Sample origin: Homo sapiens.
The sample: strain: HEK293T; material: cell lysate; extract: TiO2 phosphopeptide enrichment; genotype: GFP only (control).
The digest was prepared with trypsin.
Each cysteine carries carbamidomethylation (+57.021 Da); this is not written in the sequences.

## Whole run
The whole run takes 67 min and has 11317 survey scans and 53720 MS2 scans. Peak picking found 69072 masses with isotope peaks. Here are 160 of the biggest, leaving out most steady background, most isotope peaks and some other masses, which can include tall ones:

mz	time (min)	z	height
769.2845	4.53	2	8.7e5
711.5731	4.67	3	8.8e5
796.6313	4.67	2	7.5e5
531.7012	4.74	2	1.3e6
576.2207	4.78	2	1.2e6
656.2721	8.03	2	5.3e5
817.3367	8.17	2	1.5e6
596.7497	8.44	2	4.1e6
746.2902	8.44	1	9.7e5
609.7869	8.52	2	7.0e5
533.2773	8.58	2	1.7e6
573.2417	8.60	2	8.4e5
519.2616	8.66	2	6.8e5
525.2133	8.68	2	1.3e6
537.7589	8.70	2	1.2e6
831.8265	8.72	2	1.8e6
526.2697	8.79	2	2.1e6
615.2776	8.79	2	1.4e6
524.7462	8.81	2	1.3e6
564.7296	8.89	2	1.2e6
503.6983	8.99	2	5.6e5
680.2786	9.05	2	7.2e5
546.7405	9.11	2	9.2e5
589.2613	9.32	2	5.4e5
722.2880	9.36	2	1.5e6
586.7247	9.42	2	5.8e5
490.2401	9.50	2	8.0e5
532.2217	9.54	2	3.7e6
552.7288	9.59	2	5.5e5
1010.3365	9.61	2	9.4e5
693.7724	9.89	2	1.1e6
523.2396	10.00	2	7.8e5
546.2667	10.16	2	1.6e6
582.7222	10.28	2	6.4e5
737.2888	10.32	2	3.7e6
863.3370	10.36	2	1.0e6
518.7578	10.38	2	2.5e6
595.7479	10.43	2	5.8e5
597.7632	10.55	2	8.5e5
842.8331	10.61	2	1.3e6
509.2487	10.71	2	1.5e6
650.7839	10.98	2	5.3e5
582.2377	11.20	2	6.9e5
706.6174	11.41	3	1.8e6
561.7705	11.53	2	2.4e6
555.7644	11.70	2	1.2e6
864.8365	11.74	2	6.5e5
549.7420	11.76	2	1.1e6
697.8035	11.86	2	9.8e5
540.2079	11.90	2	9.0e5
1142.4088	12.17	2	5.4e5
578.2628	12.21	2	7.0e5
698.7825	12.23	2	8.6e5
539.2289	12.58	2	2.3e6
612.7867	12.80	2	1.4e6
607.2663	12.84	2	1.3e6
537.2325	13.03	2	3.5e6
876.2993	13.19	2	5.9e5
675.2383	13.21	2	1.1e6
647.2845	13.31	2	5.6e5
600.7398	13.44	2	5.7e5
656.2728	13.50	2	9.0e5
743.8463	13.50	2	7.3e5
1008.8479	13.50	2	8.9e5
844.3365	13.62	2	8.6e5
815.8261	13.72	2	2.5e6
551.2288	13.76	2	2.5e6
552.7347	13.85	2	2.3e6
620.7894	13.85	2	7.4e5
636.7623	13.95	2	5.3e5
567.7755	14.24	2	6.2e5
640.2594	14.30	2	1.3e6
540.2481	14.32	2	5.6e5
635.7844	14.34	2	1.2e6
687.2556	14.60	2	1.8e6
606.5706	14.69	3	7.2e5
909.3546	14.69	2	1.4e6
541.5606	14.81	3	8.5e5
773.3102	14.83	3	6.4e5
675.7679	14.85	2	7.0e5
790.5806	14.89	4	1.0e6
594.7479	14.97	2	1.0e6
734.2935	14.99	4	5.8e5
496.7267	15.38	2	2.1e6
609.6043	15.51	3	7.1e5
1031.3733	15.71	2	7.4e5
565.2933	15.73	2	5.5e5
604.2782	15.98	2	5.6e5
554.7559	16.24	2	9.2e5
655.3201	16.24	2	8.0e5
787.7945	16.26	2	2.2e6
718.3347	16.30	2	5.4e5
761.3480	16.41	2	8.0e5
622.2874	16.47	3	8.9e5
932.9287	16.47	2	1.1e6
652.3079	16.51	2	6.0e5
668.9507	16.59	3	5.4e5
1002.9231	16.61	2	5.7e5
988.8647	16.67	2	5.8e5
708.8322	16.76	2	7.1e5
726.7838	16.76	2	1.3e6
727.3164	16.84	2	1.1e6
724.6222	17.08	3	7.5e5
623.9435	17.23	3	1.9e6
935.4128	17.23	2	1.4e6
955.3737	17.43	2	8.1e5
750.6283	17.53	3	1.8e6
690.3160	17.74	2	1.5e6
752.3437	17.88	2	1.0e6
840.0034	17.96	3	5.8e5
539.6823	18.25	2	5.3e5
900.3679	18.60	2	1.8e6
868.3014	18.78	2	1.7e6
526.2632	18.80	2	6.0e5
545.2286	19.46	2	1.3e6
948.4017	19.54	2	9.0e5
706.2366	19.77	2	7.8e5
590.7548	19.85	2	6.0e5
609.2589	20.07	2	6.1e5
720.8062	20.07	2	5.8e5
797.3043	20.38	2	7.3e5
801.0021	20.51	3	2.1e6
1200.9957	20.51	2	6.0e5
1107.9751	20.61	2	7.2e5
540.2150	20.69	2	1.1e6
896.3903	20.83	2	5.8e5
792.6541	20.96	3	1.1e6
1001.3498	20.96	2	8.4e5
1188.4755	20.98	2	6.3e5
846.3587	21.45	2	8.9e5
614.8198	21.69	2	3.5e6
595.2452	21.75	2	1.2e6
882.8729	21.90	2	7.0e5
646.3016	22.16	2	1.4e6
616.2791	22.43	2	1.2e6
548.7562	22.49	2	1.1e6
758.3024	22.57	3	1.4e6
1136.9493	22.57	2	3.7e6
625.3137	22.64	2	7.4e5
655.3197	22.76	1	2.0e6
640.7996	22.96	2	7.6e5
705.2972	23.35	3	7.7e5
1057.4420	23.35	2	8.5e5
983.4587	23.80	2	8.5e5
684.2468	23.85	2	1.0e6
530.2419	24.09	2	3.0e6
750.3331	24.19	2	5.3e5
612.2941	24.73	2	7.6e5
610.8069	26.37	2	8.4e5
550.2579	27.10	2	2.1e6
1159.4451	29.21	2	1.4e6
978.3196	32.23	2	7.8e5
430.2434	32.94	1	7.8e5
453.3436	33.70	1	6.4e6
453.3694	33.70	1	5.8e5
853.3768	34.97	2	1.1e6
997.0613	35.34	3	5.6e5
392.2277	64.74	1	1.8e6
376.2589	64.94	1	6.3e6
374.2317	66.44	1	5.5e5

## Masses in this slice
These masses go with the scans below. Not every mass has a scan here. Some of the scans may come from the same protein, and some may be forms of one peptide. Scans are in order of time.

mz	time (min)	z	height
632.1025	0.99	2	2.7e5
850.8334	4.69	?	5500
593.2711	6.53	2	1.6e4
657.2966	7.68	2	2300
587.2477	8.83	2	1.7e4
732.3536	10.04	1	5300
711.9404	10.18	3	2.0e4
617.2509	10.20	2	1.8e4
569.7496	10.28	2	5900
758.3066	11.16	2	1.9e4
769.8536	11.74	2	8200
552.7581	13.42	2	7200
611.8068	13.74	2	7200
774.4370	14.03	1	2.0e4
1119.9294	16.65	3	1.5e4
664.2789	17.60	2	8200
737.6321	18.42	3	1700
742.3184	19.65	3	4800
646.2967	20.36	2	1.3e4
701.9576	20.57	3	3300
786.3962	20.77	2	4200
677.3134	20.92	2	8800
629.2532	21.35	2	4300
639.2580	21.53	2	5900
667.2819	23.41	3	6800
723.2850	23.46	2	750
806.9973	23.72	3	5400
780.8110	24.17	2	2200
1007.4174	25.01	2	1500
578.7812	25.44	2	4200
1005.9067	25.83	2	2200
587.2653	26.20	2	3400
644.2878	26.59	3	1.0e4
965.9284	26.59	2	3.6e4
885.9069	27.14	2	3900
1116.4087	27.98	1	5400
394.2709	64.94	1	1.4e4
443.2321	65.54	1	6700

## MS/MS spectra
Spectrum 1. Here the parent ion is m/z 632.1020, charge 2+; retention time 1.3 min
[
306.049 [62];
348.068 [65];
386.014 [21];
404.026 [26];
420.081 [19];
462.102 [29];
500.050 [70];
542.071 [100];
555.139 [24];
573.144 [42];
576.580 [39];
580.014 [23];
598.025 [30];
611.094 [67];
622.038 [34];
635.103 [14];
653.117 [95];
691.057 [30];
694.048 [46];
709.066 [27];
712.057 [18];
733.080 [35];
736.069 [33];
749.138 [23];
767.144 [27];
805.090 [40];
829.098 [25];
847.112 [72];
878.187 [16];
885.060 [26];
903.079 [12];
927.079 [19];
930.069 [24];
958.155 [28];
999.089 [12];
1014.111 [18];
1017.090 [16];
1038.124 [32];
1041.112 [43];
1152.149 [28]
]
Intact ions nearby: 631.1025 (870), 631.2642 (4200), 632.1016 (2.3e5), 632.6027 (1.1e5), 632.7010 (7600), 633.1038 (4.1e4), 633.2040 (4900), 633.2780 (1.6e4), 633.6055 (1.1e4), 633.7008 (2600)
Labelled peaks: none made
Call: no reliable match

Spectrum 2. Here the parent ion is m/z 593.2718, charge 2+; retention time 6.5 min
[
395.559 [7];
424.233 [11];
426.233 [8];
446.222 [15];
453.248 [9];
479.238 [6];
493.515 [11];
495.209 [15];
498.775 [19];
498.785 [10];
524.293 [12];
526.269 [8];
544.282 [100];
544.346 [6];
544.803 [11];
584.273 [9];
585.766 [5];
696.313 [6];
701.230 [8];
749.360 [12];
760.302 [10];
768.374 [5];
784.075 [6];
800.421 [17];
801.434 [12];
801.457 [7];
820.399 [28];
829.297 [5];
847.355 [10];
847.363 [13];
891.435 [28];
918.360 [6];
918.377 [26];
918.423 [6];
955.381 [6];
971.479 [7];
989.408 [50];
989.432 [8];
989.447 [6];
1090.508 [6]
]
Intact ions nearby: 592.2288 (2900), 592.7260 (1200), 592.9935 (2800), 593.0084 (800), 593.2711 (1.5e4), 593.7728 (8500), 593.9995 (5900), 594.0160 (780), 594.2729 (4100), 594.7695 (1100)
Labelled peaks:
426.23	b5
446.22	y9-H3PO4++
495.21	y9++
544.28	p-H3PO4++
749.36	y7-H3PO4
760.30	y6
820.40	y8-H3PO4
891.44	y9-H3PO4
918.38	y8
989.41	y9
Call: PVAASTCS[Phospho]GKK
Probability correct: 0.60
Other candidates: PVAAST[Phospho]CSGKK 0.20
Protein: Protein regulator of cytokinesis 1 (PRC1, O43663), if the peptide is right

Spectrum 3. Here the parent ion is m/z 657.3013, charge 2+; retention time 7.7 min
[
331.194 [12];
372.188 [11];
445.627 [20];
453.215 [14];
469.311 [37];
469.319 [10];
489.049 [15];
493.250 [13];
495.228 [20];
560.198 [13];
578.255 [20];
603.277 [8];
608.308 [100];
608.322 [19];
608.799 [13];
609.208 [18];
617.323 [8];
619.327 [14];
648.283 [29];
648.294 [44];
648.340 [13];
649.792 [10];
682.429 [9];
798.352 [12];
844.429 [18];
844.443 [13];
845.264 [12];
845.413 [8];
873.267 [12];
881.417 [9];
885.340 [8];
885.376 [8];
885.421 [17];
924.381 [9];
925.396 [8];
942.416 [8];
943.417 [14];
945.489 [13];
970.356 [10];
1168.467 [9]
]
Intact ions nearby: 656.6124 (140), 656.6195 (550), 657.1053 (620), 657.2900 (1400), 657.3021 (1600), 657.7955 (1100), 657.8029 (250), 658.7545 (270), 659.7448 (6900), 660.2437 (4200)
Labelled peaks:
331.19	y3
372.19	b4
578.26	y11++
603.28	b7
608.31	p-H3PO4++
648.29	p-H2O++
798.35	y7
844.43	y9-H3PO4
885.38	y8
885.42	b10-H3PO4
924.38	y9-H2O
925.40	y9-NH3
942.42	y9
Call: GTNVGSSGRS[Phospho]PSK
Probability correct: 0.90
Other candidates: none
Protein: Protein transport protein Sec61 subunit beta (SEC61B, P60468)

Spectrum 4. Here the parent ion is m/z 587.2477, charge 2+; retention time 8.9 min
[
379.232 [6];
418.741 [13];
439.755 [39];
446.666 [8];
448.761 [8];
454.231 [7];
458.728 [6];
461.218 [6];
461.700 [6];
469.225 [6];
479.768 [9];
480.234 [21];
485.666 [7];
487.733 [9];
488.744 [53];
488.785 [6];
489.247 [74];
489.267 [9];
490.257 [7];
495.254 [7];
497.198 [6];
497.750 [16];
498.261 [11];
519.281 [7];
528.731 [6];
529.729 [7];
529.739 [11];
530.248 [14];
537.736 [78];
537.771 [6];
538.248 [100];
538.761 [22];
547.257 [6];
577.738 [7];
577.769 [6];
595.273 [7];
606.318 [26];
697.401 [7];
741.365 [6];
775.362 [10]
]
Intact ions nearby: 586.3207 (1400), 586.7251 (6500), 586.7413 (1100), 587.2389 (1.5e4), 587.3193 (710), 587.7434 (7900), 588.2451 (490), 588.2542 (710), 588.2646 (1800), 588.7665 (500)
Labelled peaks:
487.73	y10-H3PO4++
519.28	y5
606.32	y6
Call: TNS[Phospho]NASTVSGR
Probability correct: 0.70
Other candidates: T[Phospho]NSNASTVSGR 0.15
Protein: Forkhead box protein O3 (FOXO3, O43524)

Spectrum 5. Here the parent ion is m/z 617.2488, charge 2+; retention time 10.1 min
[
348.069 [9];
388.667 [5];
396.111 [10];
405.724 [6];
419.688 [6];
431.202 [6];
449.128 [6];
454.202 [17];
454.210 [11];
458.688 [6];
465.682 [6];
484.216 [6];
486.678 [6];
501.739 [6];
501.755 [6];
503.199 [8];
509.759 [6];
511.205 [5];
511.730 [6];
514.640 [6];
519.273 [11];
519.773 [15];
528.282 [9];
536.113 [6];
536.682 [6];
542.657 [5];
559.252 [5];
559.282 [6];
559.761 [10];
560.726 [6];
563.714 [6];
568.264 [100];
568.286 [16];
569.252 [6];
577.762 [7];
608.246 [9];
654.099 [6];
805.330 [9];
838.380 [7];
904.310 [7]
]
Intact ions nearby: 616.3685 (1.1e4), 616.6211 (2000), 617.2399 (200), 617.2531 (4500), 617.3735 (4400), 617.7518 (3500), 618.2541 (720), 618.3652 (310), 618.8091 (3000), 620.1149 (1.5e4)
Labelled peaks:
396.11	b3
419.69	y7++
454.20	y8-H3PO4++
503.20	y8++
568.26	p-H3PO4++
608.25	p-H2O++
805.33	b7-H3PO4
838.38	y7
Call: LDS[Phospho]PSRS[Phospho]PSK
Probability correct: 0.55
Other candidates: LDS[Phospho]PS[Phospho]RSPSK 0.15; LDS[Phospho]PSRSPS[Phospho]K 0.10
Protein: Phospholipid transfer protein C2CD2L (C2CD2L, O14523), if the peptide is right

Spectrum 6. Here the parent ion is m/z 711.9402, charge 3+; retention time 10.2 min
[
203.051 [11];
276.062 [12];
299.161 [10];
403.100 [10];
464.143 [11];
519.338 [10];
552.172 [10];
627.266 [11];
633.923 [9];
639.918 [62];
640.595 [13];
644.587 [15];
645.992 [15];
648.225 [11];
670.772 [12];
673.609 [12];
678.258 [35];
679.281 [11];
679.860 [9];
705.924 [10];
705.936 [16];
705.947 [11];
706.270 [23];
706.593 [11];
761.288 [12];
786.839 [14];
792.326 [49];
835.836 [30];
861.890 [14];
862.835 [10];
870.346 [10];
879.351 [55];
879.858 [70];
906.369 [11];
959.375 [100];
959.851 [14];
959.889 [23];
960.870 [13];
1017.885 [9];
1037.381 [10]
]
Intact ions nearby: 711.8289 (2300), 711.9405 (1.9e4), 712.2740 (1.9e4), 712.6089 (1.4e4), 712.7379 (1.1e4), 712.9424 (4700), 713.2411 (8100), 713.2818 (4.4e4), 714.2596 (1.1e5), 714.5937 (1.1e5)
Labelled peaks:
464.14	b4
627.27	y11++
639.92	y18+++
670.77	y12++
678.26	y19+++
679.28	p-H3PO4+++
705.94	p-H2O+++
706.27	p-NH3+++
786.84	y16-H3PO4++
792.33	y15++
835.84	y16++
870.35	y17-H2O++
879.35	y17++
879.86	y17++ isotope
959.38	y18++
1037.38	b10
Call: TDCSSGDASRPSSDNADS[Phospho]PK
Probability correct: 0.55
Other candidates: TDCSSGDASRPSS[Phospho]DNADSPK 0.20; TDCSSGDASRPS[Phospho]SDNADSPK 0.15
Protein: Rho guanine nucleotide exchange factor 12 (ARHGEF12, Q9NZN5)

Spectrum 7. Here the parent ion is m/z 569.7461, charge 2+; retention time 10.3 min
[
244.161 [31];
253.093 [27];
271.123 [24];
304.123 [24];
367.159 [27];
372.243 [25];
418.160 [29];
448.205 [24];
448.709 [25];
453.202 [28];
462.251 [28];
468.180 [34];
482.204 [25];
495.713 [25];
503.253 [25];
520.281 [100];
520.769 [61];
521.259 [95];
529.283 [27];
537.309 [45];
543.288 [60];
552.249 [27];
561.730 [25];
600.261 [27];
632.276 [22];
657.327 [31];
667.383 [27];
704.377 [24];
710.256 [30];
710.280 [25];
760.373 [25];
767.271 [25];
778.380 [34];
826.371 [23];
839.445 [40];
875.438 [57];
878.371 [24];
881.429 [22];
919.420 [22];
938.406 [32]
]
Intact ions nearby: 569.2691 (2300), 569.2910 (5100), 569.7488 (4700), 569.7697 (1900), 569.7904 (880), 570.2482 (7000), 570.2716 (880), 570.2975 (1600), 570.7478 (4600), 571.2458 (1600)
Labelled peaks:
244.16	y2
520.77	p-H3PO4++
543.29	y5
657.33	y6
710.26	b6
767.27	b7
839.45	y8-H3PO4
919.42	y8-H2O
Call: SNS[Phospho]LNNGQPK
Probability correct: 0.85
Other candidates: S[Phospho]NSLNNGQPK 0.15
Protein: Isoform 3 of Kinesin-like protein KIF1B (KIF1B, O60333-3)

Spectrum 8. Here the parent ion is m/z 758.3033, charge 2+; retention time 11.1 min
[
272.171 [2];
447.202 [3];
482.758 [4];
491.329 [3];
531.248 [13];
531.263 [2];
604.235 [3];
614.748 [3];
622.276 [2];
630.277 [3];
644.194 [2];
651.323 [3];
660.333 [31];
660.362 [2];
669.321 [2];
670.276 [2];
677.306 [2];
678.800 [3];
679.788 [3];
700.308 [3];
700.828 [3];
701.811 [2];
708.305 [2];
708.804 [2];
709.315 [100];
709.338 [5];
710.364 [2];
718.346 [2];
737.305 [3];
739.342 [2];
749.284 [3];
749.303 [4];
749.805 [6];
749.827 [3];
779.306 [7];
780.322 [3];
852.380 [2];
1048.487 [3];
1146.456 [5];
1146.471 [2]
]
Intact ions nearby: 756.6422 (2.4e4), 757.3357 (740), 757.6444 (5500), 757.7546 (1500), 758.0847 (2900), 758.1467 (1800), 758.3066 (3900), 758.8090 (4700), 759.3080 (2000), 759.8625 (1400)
Labelled peaks:
272.17	y2
447.20	y8++
531.25	y10++
614.75	y11++
630.28	y12-H3PO4++
709.32	p-H3PO4++
749.30	p-H2O++
749.81	p-H2O++ isotope
779.31	b7
1146.46	b12-H3PO4
Call: ASES[Phospho]PARGPSGS[Phospho]PR
Probability correct: 0.75
Other candidates: ASES[Phospho]PARGPS[Phospho]GSPR 0.15
Protein: Cytoplasmic dynein 1 light intermediate chain 2 (DYNC1LI2, O43237)

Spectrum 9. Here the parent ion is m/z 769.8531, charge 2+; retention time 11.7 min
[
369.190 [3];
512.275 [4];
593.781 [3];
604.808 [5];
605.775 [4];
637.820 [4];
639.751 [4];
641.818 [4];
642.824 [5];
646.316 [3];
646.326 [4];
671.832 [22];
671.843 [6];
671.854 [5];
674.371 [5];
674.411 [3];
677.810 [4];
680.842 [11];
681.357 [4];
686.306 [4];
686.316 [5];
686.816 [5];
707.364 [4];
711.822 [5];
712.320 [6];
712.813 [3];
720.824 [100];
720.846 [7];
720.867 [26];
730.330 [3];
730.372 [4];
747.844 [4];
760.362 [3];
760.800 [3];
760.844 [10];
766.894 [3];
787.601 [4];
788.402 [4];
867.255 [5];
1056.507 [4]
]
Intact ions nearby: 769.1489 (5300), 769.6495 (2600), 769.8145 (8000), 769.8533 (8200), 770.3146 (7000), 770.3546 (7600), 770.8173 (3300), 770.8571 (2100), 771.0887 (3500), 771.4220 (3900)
Labelled peaks:
642.82	y13-H3PO4++
646.32	y6
720.87	p-H3PO4++
760.84	p-H2O++
1056.51	y10-NH3
Call: VGS[Phospho]AAPSRSPSETGR
Probability correct: 0.30
Other candidates: VGSAAPSRS[Phospho]PSETGR 0.20; VGSAAPS[Phospho]RSPSETGR 0.05
Protein: Protein FAM8A1 (FAM8A1, Q9UBU6), if the peptide is right

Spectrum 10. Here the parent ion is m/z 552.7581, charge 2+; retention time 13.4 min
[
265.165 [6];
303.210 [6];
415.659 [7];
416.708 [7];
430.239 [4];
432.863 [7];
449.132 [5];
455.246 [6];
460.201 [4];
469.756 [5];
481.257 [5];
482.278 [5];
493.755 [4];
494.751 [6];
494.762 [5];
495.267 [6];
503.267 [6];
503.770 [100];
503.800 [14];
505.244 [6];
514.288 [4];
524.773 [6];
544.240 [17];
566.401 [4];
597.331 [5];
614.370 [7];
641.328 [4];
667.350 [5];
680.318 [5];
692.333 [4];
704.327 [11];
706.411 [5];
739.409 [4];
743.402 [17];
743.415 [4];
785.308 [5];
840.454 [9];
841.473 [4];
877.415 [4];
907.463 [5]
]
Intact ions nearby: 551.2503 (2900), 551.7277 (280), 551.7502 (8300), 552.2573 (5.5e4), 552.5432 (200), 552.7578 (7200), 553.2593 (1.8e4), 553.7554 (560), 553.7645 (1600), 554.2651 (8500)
Labelled peaks:
303.21	y2
416.71	b8-H3PO4++
503.77	p-H3PO4++
544.24	p-NH3++
597.33	y5-NH3
614.37	y5
704.33	b7-H3PO4
743.40	y6
840.45	y7
Call: S[Phospho]PPEPVDKR
Probability correct: 0.99
Other candidates: none
Protein: Trinucleotide repeat-containing gene 18 protein (TNRC18, O15417)

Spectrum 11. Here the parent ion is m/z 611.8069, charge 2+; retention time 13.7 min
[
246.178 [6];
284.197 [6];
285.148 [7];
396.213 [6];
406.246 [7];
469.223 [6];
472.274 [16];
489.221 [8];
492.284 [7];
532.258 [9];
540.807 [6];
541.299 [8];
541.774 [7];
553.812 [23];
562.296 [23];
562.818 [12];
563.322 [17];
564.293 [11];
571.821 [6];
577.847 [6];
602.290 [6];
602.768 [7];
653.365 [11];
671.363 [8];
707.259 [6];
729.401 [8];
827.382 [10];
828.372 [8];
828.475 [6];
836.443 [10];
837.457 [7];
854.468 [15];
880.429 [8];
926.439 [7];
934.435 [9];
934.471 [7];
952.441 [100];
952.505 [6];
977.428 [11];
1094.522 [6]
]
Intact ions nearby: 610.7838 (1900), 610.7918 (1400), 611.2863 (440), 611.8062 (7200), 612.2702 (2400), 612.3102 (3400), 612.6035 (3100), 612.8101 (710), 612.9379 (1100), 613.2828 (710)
Labelled peaks:
246.18	y2
472.27	y4
489.22	b9++
532.26	y9-NH3++
562.82	p-H3PO4++
563.32	p-H3PO4++ isotope
653.37	b7-H3PO4
707.26	int(PTTT[Phospho]PE)
854.47	y8-H3PO4
934.44	y8-H2O
952.44	y8
977.43	b9
Call: AAKPTTT[Phospho]PEVK
Probability correct: 0.60
Other candidates: AAKPTT[Phospho]TPEVK 0.15; AAKPT[Phospho]TTPEVK 0.10
Protein: Microtubule-associated protein 1B (MAP1B, P46821)

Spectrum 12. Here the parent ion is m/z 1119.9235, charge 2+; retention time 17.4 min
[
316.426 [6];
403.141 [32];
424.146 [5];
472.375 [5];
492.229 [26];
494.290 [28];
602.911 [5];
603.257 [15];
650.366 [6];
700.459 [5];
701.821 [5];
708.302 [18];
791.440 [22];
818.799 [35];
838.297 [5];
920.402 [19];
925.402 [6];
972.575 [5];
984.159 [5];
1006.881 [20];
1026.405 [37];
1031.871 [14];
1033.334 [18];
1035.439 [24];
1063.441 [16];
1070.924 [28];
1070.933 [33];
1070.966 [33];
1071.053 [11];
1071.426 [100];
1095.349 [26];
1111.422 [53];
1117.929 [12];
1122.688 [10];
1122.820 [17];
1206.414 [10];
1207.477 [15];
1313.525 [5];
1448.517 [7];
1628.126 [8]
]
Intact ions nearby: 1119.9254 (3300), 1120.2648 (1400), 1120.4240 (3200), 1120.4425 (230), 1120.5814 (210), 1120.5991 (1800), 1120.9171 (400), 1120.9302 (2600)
Labelled peaks:
492.23	y4
603.26	b6
708.30	y6
818.80	y15++
1070.93	p-H3PO4++
1111.42	p-NH3++
1448.52	y13
Call: EVGSTETSQDGDASS[Phospho]SEGEMR
Probability correct: 0.30
Other candidates: EVGSTETSQDGDAS[Phospho]SSEGEMR 0.25
Protein: PHD finger protein 23 (PHF23, Q9BUL5), if the peptide is right

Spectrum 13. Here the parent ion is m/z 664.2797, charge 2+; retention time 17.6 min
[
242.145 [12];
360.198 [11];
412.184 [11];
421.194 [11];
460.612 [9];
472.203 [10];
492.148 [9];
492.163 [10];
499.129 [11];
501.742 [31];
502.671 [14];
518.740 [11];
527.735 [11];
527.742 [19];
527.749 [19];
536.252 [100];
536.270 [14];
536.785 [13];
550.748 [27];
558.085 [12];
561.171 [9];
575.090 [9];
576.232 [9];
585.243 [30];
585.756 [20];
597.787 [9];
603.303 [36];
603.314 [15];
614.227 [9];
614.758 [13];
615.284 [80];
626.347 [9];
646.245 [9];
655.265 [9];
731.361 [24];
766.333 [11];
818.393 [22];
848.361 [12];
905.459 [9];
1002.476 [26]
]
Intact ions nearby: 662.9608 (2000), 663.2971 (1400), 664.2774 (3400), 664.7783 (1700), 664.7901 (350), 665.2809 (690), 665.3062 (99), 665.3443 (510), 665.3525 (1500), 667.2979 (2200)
Labelled peaks:
360.20	y3
412.18	b5-H3PO4
492.15	b5-H2O
501.74	y9++
536.25	y10-H3PO4++
576.23	y10-H2O++
585.24	y10++
603.30	y5
615.28	p-H3PO4++
655.27	p-H2O++
731.36	y6
818.39	y7
1002.48	y9
Call: SAS[Phospho]PSSQGWQGR
Probability correct: 0.99
Other candidates: none
Protein: Peroxisome proliferator-activated receptor gamma coactivator-related protein 1 (PPRC1, Q5VV67)

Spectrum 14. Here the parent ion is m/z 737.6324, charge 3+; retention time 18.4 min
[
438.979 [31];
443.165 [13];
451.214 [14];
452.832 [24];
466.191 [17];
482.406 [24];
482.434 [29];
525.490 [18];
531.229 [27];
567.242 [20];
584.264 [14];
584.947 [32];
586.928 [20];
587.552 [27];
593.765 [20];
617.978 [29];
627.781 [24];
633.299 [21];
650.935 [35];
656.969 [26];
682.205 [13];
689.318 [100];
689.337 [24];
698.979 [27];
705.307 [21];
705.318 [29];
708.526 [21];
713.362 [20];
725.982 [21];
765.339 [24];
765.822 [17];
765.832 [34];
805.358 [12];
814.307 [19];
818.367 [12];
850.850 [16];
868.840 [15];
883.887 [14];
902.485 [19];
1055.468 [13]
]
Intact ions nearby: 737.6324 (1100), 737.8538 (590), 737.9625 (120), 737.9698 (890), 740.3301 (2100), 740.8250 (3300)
Labelled peaks:
531.23	y9++
567.24	b6-NH3
584.26	b6
689.32	y6
765.34	y14-H3PO4++
814.31	y14++
818.37	y7
Call: ENSGPVENGVS[Phospho]DQEGEEQAR
Probability correct: 0.55
Other candidates: ENS[Phospho]GPVENGVSDQEGEEQAR 0.05
Protein: Gem-associated protein 5 (GEMIN5, Q8TEQ6), if the peptide is right

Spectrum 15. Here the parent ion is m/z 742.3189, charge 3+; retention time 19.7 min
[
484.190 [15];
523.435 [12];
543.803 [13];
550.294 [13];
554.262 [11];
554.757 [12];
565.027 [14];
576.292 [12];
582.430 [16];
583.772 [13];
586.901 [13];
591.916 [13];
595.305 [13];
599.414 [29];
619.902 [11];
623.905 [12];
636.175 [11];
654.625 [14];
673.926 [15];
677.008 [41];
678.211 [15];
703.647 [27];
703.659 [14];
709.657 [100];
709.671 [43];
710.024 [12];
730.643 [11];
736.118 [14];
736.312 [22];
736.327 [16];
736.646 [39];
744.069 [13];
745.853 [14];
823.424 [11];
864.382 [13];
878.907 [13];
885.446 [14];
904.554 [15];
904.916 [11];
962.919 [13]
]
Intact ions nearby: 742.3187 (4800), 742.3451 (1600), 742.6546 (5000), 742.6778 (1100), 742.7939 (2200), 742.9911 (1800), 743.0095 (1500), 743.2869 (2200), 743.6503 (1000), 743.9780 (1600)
Labelled peaks: none made
Call: unassigned

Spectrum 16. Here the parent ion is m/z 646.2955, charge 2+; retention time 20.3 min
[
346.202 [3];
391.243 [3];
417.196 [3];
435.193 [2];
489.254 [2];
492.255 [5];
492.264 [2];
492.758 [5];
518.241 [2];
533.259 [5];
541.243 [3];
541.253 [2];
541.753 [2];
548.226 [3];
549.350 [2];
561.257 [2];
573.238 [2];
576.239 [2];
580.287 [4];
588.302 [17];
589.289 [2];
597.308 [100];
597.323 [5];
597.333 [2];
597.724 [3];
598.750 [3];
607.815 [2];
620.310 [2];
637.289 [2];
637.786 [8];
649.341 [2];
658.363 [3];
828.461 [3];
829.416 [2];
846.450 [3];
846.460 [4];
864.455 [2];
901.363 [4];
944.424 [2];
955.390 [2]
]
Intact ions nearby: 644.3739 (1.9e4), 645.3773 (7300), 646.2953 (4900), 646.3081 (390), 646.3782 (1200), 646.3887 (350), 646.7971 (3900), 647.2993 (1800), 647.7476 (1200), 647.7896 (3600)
Labelled peaks:
417.20	b4-H2O
435.19	b4
492.26	y8-H3PO4++
492.76	y8-H3PO4++ isotope
518.24	b5-H3PO4
541.24	y8++
573.24	b9++
597.31	p-H3PO4++
637.29	p-H2O++
637.79	p-NH3++
658.36	y5-H2O
846.45	y7-H3PO4
901.36	b7
944.42	y7
Call: [Gln->pyro-Glu]-QVHST[Phospho]ERPFK
Probability correct: 0.75
Other candidates: [Gln->pyro-Glu]-QVHS[Phospho]TERPFK 0.20
Protein: Myc-associated zinc finger protein (MAZ, P56270)

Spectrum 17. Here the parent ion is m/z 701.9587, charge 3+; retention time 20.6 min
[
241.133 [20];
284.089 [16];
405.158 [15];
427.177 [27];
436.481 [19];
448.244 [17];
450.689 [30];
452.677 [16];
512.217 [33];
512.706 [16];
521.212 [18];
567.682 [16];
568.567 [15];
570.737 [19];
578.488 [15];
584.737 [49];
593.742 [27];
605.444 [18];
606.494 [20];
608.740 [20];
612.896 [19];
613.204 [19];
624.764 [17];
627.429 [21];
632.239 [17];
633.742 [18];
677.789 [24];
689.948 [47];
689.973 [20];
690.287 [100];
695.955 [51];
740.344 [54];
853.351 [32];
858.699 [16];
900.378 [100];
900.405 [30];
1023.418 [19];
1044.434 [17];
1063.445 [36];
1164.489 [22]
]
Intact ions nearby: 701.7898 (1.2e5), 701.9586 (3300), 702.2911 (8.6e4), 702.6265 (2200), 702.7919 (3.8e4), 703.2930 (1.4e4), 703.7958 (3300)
Labelled peaks:
427.18	b7++
448.24	y4
450.69	y7++
512.22	b9-H2O++
512.71	b9-NH3++
521.21	b9++
593.74	b10-H2O++
695.96	p-H2O+++
740.34	y6
853.35	b7
900.38	y7
1023.42	b9-H2O
1063.45	y8
1164.49	y9
Call: TTRT[Phospho]PDTSTYCYETAEK
Probability correct: 0.60
Other candidates: TT[Phospho]RTPDTSTYCYETAEK 0.10; T[Phospho]TRTPDTSTYCYETAEK 0.10
Protein: Microtubule-associated protein 1B (MAP1B, P46821)

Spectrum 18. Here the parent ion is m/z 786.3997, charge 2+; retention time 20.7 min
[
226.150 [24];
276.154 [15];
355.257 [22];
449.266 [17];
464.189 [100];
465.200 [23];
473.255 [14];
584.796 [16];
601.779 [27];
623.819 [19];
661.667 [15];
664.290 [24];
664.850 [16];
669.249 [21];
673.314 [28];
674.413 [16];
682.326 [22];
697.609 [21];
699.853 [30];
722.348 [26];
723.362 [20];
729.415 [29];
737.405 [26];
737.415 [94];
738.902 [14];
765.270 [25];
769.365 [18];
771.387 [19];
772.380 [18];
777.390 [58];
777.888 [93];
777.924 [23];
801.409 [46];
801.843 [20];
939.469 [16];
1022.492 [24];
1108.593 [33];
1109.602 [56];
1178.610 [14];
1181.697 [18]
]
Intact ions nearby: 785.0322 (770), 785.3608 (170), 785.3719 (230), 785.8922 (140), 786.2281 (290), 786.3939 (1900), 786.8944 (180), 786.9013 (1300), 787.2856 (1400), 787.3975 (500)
Labelled peaks:
276.15	y2
464.19	b4
584.80	b11++
722.35	y13++
737.41	p-H3PO4++
771.39	b7
777.39	p-H2O++
777.89	p-NH3++
801.41	y7
939.47	b9
1022.49	b10-H2O
1108.59	y10
Call: KPAS[Phospho]PPLPATQQEK
Probability correct: 0.45
Other candidates: none
Protein: Capping protein-inhibiting regulator of actin dynamics (CRACD, Q6ZU35), if the peptide is right

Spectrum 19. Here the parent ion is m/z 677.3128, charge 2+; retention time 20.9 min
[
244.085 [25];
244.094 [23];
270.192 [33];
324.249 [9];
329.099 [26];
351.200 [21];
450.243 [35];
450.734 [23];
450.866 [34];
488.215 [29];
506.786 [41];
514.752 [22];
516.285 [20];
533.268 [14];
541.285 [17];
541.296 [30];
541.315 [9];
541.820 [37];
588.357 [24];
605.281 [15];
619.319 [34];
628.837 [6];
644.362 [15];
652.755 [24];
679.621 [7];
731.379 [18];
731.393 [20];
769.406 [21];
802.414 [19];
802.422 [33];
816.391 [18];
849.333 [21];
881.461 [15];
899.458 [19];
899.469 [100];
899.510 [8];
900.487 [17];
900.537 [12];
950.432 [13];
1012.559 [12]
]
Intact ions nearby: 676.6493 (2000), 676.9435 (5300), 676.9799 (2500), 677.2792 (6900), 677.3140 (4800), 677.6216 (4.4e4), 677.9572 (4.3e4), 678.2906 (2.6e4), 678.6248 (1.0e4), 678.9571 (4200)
Labelled peaks:
244.09	b3-H3PO4
270.19	y2-H2O
450.24	y8++
506.79	y9++
516.29	y4
541.30	y10-H2O++
731.38	y6
802.41	y7
881.46	y8-H2O
899.47	y8
1012.56	y9
Call: S[Phospho]SSLPASQNNLR
Probability correct: 0.35
Other candidates: SSS[Phospho]LPASQNNLR 0.30; SS[Phospho]SLPASQNNLR 0.20
Protein: ADP-ribosylation factor-like protein 2-binding protein (ARL2BP, Q9Y2Y0)

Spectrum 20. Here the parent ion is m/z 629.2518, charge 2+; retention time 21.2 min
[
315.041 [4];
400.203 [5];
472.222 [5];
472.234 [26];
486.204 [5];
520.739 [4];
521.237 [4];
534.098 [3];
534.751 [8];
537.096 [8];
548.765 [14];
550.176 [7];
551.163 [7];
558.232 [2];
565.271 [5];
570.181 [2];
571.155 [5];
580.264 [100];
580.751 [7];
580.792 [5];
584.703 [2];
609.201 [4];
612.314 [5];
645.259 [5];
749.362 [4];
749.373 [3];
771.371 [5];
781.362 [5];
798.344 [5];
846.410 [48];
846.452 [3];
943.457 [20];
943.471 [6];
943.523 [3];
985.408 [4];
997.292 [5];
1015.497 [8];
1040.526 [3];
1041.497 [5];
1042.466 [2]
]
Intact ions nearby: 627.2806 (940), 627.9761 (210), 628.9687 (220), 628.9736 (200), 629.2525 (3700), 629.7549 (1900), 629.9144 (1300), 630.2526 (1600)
Labelled peaks:
315.04	b2
472.23	y9++
565.27	y5
580.26	p-H3PO4++
749.36	y7
846.41	y8
943.46	y9
985.41	b10-H3PO4
Call: M[Oxidation]S[Phospho]PPPSGFGER
Probability correct: 0.99
Other candidates: none
Protein: Isoform 2 of Ribonucleoprotein PTB-binding 1 (RAVER1, Q8IY67-2)

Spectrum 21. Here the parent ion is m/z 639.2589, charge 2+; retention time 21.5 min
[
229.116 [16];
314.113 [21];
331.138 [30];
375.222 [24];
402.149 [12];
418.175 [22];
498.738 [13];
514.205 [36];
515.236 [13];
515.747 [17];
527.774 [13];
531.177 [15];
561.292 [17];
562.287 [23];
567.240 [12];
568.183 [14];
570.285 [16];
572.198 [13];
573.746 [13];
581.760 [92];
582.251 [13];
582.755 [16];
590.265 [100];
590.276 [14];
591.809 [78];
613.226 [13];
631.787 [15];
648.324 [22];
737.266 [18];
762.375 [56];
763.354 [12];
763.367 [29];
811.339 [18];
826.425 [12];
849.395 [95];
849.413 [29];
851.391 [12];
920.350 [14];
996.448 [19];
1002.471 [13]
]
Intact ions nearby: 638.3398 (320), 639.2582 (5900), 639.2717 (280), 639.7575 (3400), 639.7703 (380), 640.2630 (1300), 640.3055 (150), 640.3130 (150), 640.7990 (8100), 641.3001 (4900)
Labelled peaks:
331.14	b3-H3PO4
375.22	y3
418.18	b4-H3PO4
498.74	y9++
561.29	y5
590.27	p-H3PO4++
648.32	y6
762.38	y7
849.40	y8
920.35	b9-H3PO4
996.45	y9
Call: S[Phospho]NFSNSADDIK
Probability correct: 0.99
Other candidates: none
Protein: Chromobox protein homolog 5 (CBX5, P45973)

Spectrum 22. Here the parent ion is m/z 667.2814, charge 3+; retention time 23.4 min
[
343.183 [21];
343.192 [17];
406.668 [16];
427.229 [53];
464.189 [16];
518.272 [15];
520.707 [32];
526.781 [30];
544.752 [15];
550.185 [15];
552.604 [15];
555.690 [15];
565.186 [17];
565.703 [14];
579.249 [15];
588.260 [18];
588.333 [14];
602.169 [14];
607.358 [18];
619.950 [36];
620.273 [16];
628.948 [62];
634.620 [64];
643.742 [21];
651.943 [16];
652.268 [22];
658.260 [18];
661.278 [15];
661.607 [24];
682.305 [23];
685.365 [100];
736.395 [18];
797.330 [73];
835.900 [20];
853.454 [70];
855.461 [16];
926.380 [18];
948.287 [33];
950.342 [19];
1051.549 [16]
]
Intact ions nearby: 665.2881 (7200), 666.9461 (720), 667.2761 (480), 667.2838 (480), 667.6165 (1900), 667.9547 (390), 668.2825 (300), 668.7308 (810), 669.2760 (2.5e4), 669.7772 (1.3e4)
Labelled peaks:
520.71	y9++
607.36	b6
634.62	p-H3PO4+++
661.28	p-H2O+++
661.61	p-NH3+++
682.31	y6
736.40	b7
797.33	y7
926.38	y8
Call: KPGPNIES[Phospho]GNEDDDASFK
Probability correct: 0.90
Other candidates: none
Protein: Eukaryotic translation initiation factor 5B (EIF5B, O60841)

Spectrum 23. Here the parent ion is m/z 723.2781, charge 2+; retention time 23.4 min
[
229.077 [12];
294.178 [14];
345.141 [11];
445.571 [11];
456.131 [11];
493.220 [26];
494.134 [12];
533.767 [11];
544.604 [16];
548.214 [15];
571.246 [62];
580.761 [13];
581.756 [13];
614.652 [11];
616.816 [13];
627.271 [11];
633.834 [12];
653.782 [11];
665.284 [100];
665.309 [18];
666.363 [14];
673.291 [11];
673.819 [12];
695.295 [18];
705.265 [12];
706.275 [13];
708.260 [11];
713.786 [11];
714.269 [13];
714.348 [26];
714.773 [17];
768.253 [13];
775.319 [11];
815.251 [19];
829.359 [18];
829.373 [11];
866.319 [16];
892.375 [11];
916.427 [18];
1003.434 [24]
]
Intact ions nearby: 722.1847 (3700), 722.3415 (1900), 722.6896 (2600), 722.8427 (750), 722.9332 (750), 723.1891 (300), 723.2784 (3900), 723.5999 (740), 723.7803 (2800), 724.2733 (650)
Labelled peaks:
294.18	y2
345.14	b4-H3PO4
493.22	y9-H2O++
714.27	p-H2O++
714.35	y6
714.77	p-NH3++
815.25	b8-H2O
829.37	y7
866.32	b9-H3PO4
1003.43	y9
Call: S[Phospho]TSSSSDTMSTFK
Probability correct: 0.30
Other candidates: STSS[Phospho]SSDTMSTFK 0.25; STS[Phospho]SSSDTMSTFK 0.15; ST[Phospho]SSSSDTMSTFK 0.15
Protein: SLIT-ROBO Rho GTPase-activating protein 1 (SRGAP1, Q7Z6B7), if the peptide is right

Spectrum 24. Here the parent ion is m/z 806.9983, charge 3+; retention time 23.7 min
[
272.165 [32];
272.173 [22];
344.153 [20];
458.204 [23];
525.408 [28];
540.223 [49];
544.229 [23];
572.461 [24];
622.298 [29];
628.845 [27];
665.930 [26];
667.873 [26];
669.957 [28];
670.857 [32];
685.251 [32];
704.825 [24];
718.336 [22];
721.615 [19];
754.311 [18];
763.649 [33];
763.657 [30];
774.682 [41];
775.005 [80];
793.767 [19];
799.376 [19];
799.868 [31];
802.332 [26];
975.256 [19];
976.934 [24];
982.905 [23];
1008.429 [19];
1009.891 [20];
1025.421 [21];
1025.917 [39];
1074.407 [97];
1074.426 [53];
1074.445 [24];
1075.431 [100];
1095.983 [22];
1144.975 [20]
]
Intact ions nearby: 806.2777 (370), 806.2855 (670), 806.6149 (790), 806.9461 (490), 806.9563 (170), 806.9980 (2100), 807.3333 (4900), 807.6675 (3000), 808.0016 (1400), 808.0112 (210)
Labelled peaks:
272.17	y2
458.20	b4
540.22	y9++
718.34	y6
802.33	b14-H3PO4++
1025.42	b18-H3PO4++
1025.92	b18-H3PO4++ isotope
1074.41	b18++
Call: MPTQSEEEKLS[Phospho]PS[Phospho]PTTEDPR
Probability correct: 0.45
Other candidates: MPTQS[Phospho]EEEKLSPS[Phospho]PTTEDPR 0.10
Protein: Metastasis-associated protein MTA3 (MTA3, Q9BTC8), if the peptide is right

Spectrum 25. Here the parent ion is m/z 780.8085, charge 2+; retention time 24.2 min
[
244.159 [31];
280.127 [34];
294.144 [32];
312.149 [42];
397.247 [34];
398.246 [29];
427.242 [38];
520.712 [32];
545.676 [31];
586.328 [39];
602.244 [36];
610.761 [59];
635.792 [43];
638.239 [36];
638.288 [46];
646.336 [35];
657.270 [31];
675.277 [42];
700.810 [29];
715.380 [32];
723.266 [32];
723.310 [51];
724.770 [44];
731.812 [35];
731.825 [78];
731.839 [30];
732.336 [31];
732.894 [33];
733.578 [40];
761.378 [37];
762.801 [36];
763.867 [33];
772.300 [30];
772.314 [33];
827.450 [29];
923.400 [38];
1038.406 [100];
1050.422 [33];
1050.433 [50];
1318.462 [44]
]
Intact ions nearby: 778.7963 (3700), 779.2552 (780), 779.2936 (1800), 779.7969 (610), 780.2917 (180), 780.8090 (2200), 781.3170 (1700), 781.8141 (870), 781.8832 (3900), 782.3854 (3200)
Labelled peaks:
312.15	b3-H3PO4
610.76	y11-H3PO4++
638.24	b5
675.28	y12-H3PO4++
731.83	p-H3PO4++
772.30	p-NH3++
1038.41	y9
1318.46	y11
Call: LES[Phospho]IDGNEEESMK
Probability correct: 0.90
Other candidates: none
Protein: Gem-associated protein 5 (GEMIN5, Q8TEQ6)

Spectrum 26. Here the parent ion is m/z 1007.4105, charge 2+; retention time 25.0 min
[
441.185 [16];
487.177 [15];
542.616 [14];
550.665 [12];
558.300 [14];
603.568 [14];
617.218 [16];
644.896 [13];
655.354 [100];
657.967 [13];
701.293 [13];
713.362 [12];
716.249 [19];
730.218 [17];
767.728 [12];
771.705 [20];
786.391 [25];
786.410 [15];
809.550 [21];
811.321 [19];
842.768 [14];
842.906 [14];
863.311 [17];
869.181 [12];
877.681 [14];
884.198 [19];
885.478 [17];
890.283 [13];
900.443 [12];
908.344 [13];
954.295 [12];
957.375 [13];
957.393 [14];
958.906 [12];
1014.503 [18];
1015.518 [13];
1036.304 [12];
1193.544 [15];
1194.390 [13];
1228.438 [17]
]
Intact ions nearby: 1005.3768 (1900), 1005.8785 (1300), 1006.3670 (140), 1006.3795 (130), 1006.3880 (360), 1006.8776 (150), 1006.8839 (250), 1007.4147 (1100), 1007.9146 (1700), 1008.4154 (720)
Labelled peaks:
487.18	b5-H2O
558.30	y5
655.35	y6
786.39	y7
1014.50	y9
1228.44	b11
Call: NTSSDNS[Phospho]DVEVMPAQSPR
Probability correct: 0.35
Other candidates: NTSS[Phospho]DNSDVEVMPAQSPR 0.25; NTS[Phospho]SDNSDVEVMPAQSPR 0.20; NT[Phospho]SSDNSDVEVMPAQSPR 0.10
Protein: Chromodomain-helicase-DNA-binding protein 8 (CHD8, Q9HCK8)

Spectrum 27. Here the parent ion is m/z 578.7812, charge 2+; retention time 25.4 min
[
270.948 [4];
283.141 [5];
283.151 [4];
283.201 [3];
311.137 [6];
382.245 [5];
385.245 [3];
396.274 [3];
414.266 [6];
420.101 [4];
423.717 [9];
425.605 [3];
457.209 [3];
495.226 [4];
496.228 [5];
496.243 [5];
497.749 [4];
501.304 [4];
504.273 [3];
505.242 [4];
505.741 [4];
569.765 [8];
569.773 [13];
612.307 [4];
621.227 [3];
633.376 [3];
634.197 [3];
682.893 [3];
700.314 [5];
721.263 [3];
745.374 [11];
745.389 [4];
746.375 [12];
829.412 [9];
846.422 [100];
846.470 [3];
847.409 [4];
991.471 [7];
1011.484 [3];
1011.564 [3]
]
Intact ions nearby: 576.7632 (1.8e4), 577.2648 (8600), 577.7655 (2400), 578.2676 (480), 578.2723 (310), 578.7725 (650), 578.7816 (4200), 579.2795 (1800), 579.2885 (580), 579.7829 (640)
Labelled peaks:
283.14	a2
311.14	b2
414.27	y4
423.72	y8++
496.24	y9-H2O++
501.30	y5
505.24	y9++
505.74	y9++ isotope
569.77	p-H2O++
745.37	y7
846.42	y8
991.47	y9-H2O
Call: FYTEDSPGLK
Probability correct: 0.99
Other candidates: none
Protein: Protein transport protein Sec61 subunit beta (SEC61B, P60468)

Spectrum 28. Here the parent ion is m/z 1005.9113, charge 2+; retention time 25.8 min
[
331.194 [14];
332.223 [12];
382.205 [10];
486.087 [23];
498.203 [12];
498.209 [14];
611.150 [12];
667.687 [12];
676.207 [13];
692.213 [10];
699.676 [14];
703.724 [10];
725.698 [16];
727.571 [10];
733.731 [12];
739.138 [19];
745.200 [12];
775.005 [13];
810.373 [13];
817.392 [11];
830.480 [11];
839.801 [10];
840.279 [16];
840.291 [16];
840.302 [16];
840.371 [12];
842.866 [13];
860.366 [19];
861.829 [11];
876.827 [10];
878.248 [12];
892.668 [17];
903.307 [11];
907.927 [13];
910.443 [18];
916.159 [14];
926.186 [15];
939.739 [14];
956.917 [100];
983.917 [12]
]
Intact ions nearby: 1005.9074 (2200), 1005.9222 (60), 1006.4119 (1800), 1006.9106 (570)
Labelled peaks:
331.19	y3
498.20	y4
810.37	y7
956.92	p-H3PO4++
Call: IEEVLS[Phospho]PEGS[Phospho]PSKS[Phospho]PSK
Probability correct: 0.25
Other candidates: none
Protein: Gamma-adducin (ADD3, Q9UEY8), if the peptide is right

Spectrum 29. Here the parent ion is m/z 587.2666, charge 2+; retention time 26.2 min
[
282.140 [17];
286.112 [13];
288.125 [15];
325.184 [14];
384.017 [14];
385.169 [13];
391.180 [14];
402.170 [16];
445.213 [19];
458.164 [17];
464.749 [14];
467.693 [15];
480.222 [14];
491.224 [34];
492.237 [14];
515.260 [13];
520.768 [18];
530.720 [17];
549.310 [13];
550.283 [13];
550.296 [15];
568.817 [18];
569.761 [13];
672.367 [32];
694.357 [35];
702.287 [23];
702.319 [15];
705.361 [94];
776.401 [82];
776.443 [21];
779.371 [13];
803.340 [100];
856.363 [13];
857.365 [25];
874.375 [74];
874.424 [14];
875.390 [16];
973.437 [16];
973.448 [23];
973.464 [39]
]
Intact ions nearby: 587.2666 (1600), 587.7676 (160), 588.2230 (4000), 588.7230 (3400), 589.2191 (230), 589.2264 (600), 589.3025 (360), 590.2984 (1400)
Labelled peaks:
282.14	b3-H2O
402.17	y7++
458.16	y4
491.22	y5-H3PO4
702.29	y6
705.36	y7-H3PO4
776.40	y8-H3PO4
803.34	y7
856.36	y8-H2O
874.38	y8
973.44	y9
Call: EAVATIMS[Phospho]GSK
Probability correct: 0.60
Other candidates: EAVATIMSGS[Phospho]K 0.35
Protein: Protein regulator of cytokinesis 1 (PRC1, O43663)

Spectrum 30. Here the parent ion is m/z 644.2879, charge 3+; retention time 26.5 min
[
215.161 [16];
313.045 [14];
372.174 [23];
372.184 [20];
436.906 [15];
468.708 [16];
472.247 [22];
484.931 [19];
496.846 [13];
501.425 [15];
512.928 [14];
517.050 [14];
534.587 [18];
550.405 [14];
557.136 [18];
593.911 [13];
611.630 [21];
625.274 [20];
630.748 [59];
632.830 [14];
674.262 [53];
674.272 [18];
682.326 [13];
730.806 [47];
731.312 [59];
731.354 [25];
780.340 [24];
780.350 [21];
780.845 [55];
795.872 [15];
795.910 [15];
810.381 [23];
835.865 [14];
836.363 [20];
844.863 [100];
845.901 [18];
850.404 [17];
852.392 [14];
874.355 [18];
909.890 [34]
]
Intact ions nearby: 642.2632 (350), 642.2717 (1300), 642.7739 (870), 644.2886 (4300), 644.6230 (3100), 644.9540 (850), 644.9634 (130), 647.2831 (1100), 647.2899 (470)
Labelled peaks:
372.17	b3
468.71	y9-H3PO4++
611.63	p-H3PO4+++
625.27	y12-H3PO4++
630.75	y11++
674.26	y12++
730.81	y13++
731.31	y13++ isotope
731.35	y14-H3PO4++
780.34	y14++
795.87	y15-H3PO4++
810.38	y7
835.87	y15-H2O++
836.36	y15-H2O++ isotope
844.86	y15++
Call: IEEVLSPEGS[Phospho]PSKS[Phospho]PSK
Probability correct: 0.60
Other candidates: IEEVLSPEGS[Phospho]PSKSPS[Phospho]K 0.10; IEEVLSPEGS[Phospho]PS[Phospho]KSPSK 0.10
Protein: Gamma-adducin (ADD3, Q9UEY8), if the peptide is right

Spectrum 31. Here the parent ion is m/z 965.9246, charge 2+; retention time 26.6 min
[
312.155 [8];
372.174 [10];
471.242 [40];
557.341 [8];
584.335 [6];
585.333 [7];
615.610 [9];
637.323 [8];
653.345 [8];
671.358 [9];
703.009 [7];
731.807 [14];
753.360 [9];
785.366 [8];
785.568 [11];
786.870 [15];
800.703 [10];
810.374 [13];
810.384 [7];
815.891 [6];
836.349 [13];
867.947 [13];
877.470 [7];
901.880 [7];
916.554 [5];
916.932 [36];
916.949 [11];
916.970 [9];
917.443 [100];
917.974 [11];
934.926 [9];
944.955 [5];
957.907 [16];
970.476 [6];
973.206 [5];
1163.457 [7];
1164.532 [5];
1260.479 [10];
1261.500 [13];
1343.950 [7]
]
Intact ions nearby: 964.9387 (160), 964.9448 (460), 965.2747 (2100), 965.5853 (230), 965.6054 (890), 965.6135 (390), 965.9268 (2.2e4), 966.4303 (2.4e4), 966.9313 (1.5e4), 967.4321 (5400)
Labelled peaks:
372.17	b3
471.24	b4
584.34	b5
653.35	b6-H2O
671.36	b6
810.37	y7
836.35	y15-NH3++
916.93	p-H3PO4++
1260.48	y11
Call: IEEVLSPEGS[Phospho]PSKS[Phospho]PSK
Probability correct: 0.60
Other candidates: IEEVLSPEGS[Phospho]PSKSPS[Phospho]K 0.20; IEEVLSPEGS[Phospho]PS[Phospho]KSPSK 0.10
Protein: Gamma-adducin (ADD3, Q9UEY8)

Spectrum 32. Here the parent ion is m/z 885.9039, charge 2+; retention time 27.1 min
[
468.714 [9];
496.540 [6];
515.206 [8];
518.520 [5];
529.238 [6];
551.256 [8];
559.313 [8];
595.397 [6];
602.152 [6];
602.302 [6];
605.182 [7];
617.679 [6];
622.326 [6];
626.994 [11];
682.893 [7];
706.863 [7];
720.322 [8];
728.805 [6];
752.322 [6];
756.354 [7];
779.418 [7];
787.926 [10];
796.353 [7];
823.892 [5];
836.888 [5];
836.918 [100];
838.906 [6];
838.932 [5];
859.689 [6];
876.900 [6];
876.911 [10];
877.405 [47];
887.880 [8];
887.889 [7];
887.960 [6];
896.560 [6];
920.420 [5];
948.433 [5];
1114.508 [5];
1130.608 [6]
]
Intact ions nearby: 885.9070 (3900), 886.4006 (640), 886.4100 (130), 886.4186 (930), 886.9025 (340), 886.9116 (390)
Labelled peaks:
559.31	y5
706.86	y13-H3PO4++
752.32	b6
836.92	p-H3PO4++
876.90	p-H2O++
877.41	p-NH3++
920.42	y8
948.43	b8
1114.51	b10-H3PO4
Call: YPRPAS[Phospho]VPPS[Phospho]PSLSR
Probability correct: 0.45
Other candidates: Y[Phospho]PRPASVPPS[Phospho]PSLSR 0.35
Protein: Glycogen [starch] synthase, muscle (GYS1, P13807)

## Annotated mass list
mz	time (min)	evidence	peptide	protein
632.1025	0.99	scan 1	unassigned	-
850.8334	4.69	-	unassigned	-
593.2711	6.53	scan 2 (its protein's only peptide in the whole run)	PVAASTCS[Phospho]GKK (uncertain)	PRC1, if the peptide is right (rests on one peptide)
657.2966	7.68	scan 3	GTNVGSSGRS[Phospho]PSK	SEC61B
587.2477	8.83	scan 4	TNS[Phospho]NASTVSGR (site uncertain)	FOXO3
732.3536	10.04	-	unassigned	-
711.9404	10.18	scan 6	TDCSSGDASRPSSDNADS[Phospho]PK (site uncertain)	ARHGEF12
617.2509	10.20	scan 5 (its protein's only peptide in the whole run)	LDS[Phospho]PSRS[Phospho]PSK (uncertain)	C2CD2L, if the peptide is right (rests on one peptide)
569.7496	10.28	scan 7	SNS[Phospho]LNNGQPK (site uncertain)	KIF1B
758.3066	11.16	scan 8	ASES[Phospho]PARGPSGS[Phospho]PR (site uncertain)	DYNC1LI2
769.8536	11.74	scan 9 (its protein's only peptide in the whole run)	VGS[Phospho]AAPSRSPSETGR (only a guess)	FAM8A1, if the peptide is right (rests on one peptide)
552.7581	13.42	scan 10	S[Phospho]PPEPVDKR	TNRC18
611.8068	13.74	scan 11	AAKPTTT[Phospho]PEVK (site uncertain)	MAP1B
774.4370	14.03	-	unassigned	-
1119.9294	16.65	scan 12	EVGSTETSQDGDASS[Phospho]SEGEMR (only a guess)	PHF23, if the peptide is right
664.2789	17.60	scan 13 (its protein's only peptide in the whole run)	SAS[Phospho]PSSQGWQGR	PPRC1 (rests on one peptide)
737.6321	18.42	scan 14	ENSGPVENGVS[Phospho]DQEGEEQAR (uncertain)	GEMIN5, if the peptide is right
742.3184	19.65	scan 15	unassigned	-
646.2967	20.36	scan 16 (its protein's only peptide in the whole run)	[Gln->pyro-Glu]-QVHST[Phospho]ERPFK (site uncertain)	MAZ (rests on one peptide)
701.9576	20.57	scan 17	TTRT[Phospho]PDTSTYCYETAEK (site uncertain)	MAP1B
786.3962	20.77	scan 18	KPAS[Phospho]PPLPATQQEK (only a guess)	CRACD, if the peptide is right
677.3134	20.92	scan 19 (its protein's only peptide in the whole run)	S[Phospho]SSLPASQNNLR (site uncertain)	ARL2BP (rests on one peptide)
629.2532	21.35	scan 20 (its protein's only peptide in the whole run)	M[Oxidation]S[Phospho]PPPSGFGER	RAVER1 (rests on one peptide)
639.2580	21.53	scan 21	S[Phospho]NFSNSADDIK	CBX5
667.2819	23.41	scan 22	KPGPNIES[Phospho]GNEDDDASFK	EIF5B
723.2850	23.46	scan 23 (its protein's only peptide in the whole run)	S[Phospho]TSSSSDTMSTFK (only a guess)	SRGAP1, if the peptide is right (rests on one peptide)
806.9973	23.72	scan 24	MPTQSEEEKLS[Phospho]PS[Phospho]PTTEDPR (only a guess)	MTA3, if the peptide is right
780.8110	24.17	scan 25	LES[Phospho]IDGNEEESMK	GEMIN5
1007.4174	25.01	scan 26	NTSSDNS[Phospho]DVEVMPAQSPR (site uncertain)	CHD8
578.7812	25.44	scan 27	FYTEDSPGLK	SEC61B
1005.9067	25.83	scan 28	IEEVLS[Phospho]PEGS[Phospho]PSKS[Phospho]PSK (only a guess)	ADD3, if the peptide is right
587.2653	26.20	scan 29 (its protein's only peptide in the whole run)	EAVATIMS[Phospho]GSK (site uncertain)	PRC1 (rests on one peptide)
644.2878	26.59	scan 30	IEEVLSPEGS[Phospho]PSKS[Phospho]PSK (uncertain)	ADD3, if the peptide is right
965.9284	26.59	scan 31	IEEVLSPEGS[Phospho]PSKS[Phospho]PSK (site uncertain)	ADD3
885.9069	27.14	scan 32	YPRPAS[Phospho]VPPS[Phospho]PSLSR (site uncertain)	GYS1
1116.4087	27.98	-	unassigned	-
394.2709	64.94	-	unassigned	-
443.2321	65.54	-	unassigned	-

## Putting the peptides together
- Scans 3 and 27: 2 peptides of Protein transport protein Sec61 subunit beta (SEC61B, P60468). These scans cover residues 8-20 and 58-67 of its 96 residues.
- Scans 11 and 17: 2 peptides of Microtubule-associated protein 1B (MAP1B, P46821). These scans cover residues 2031-2047 and 2299-2309 of its 2468 residues.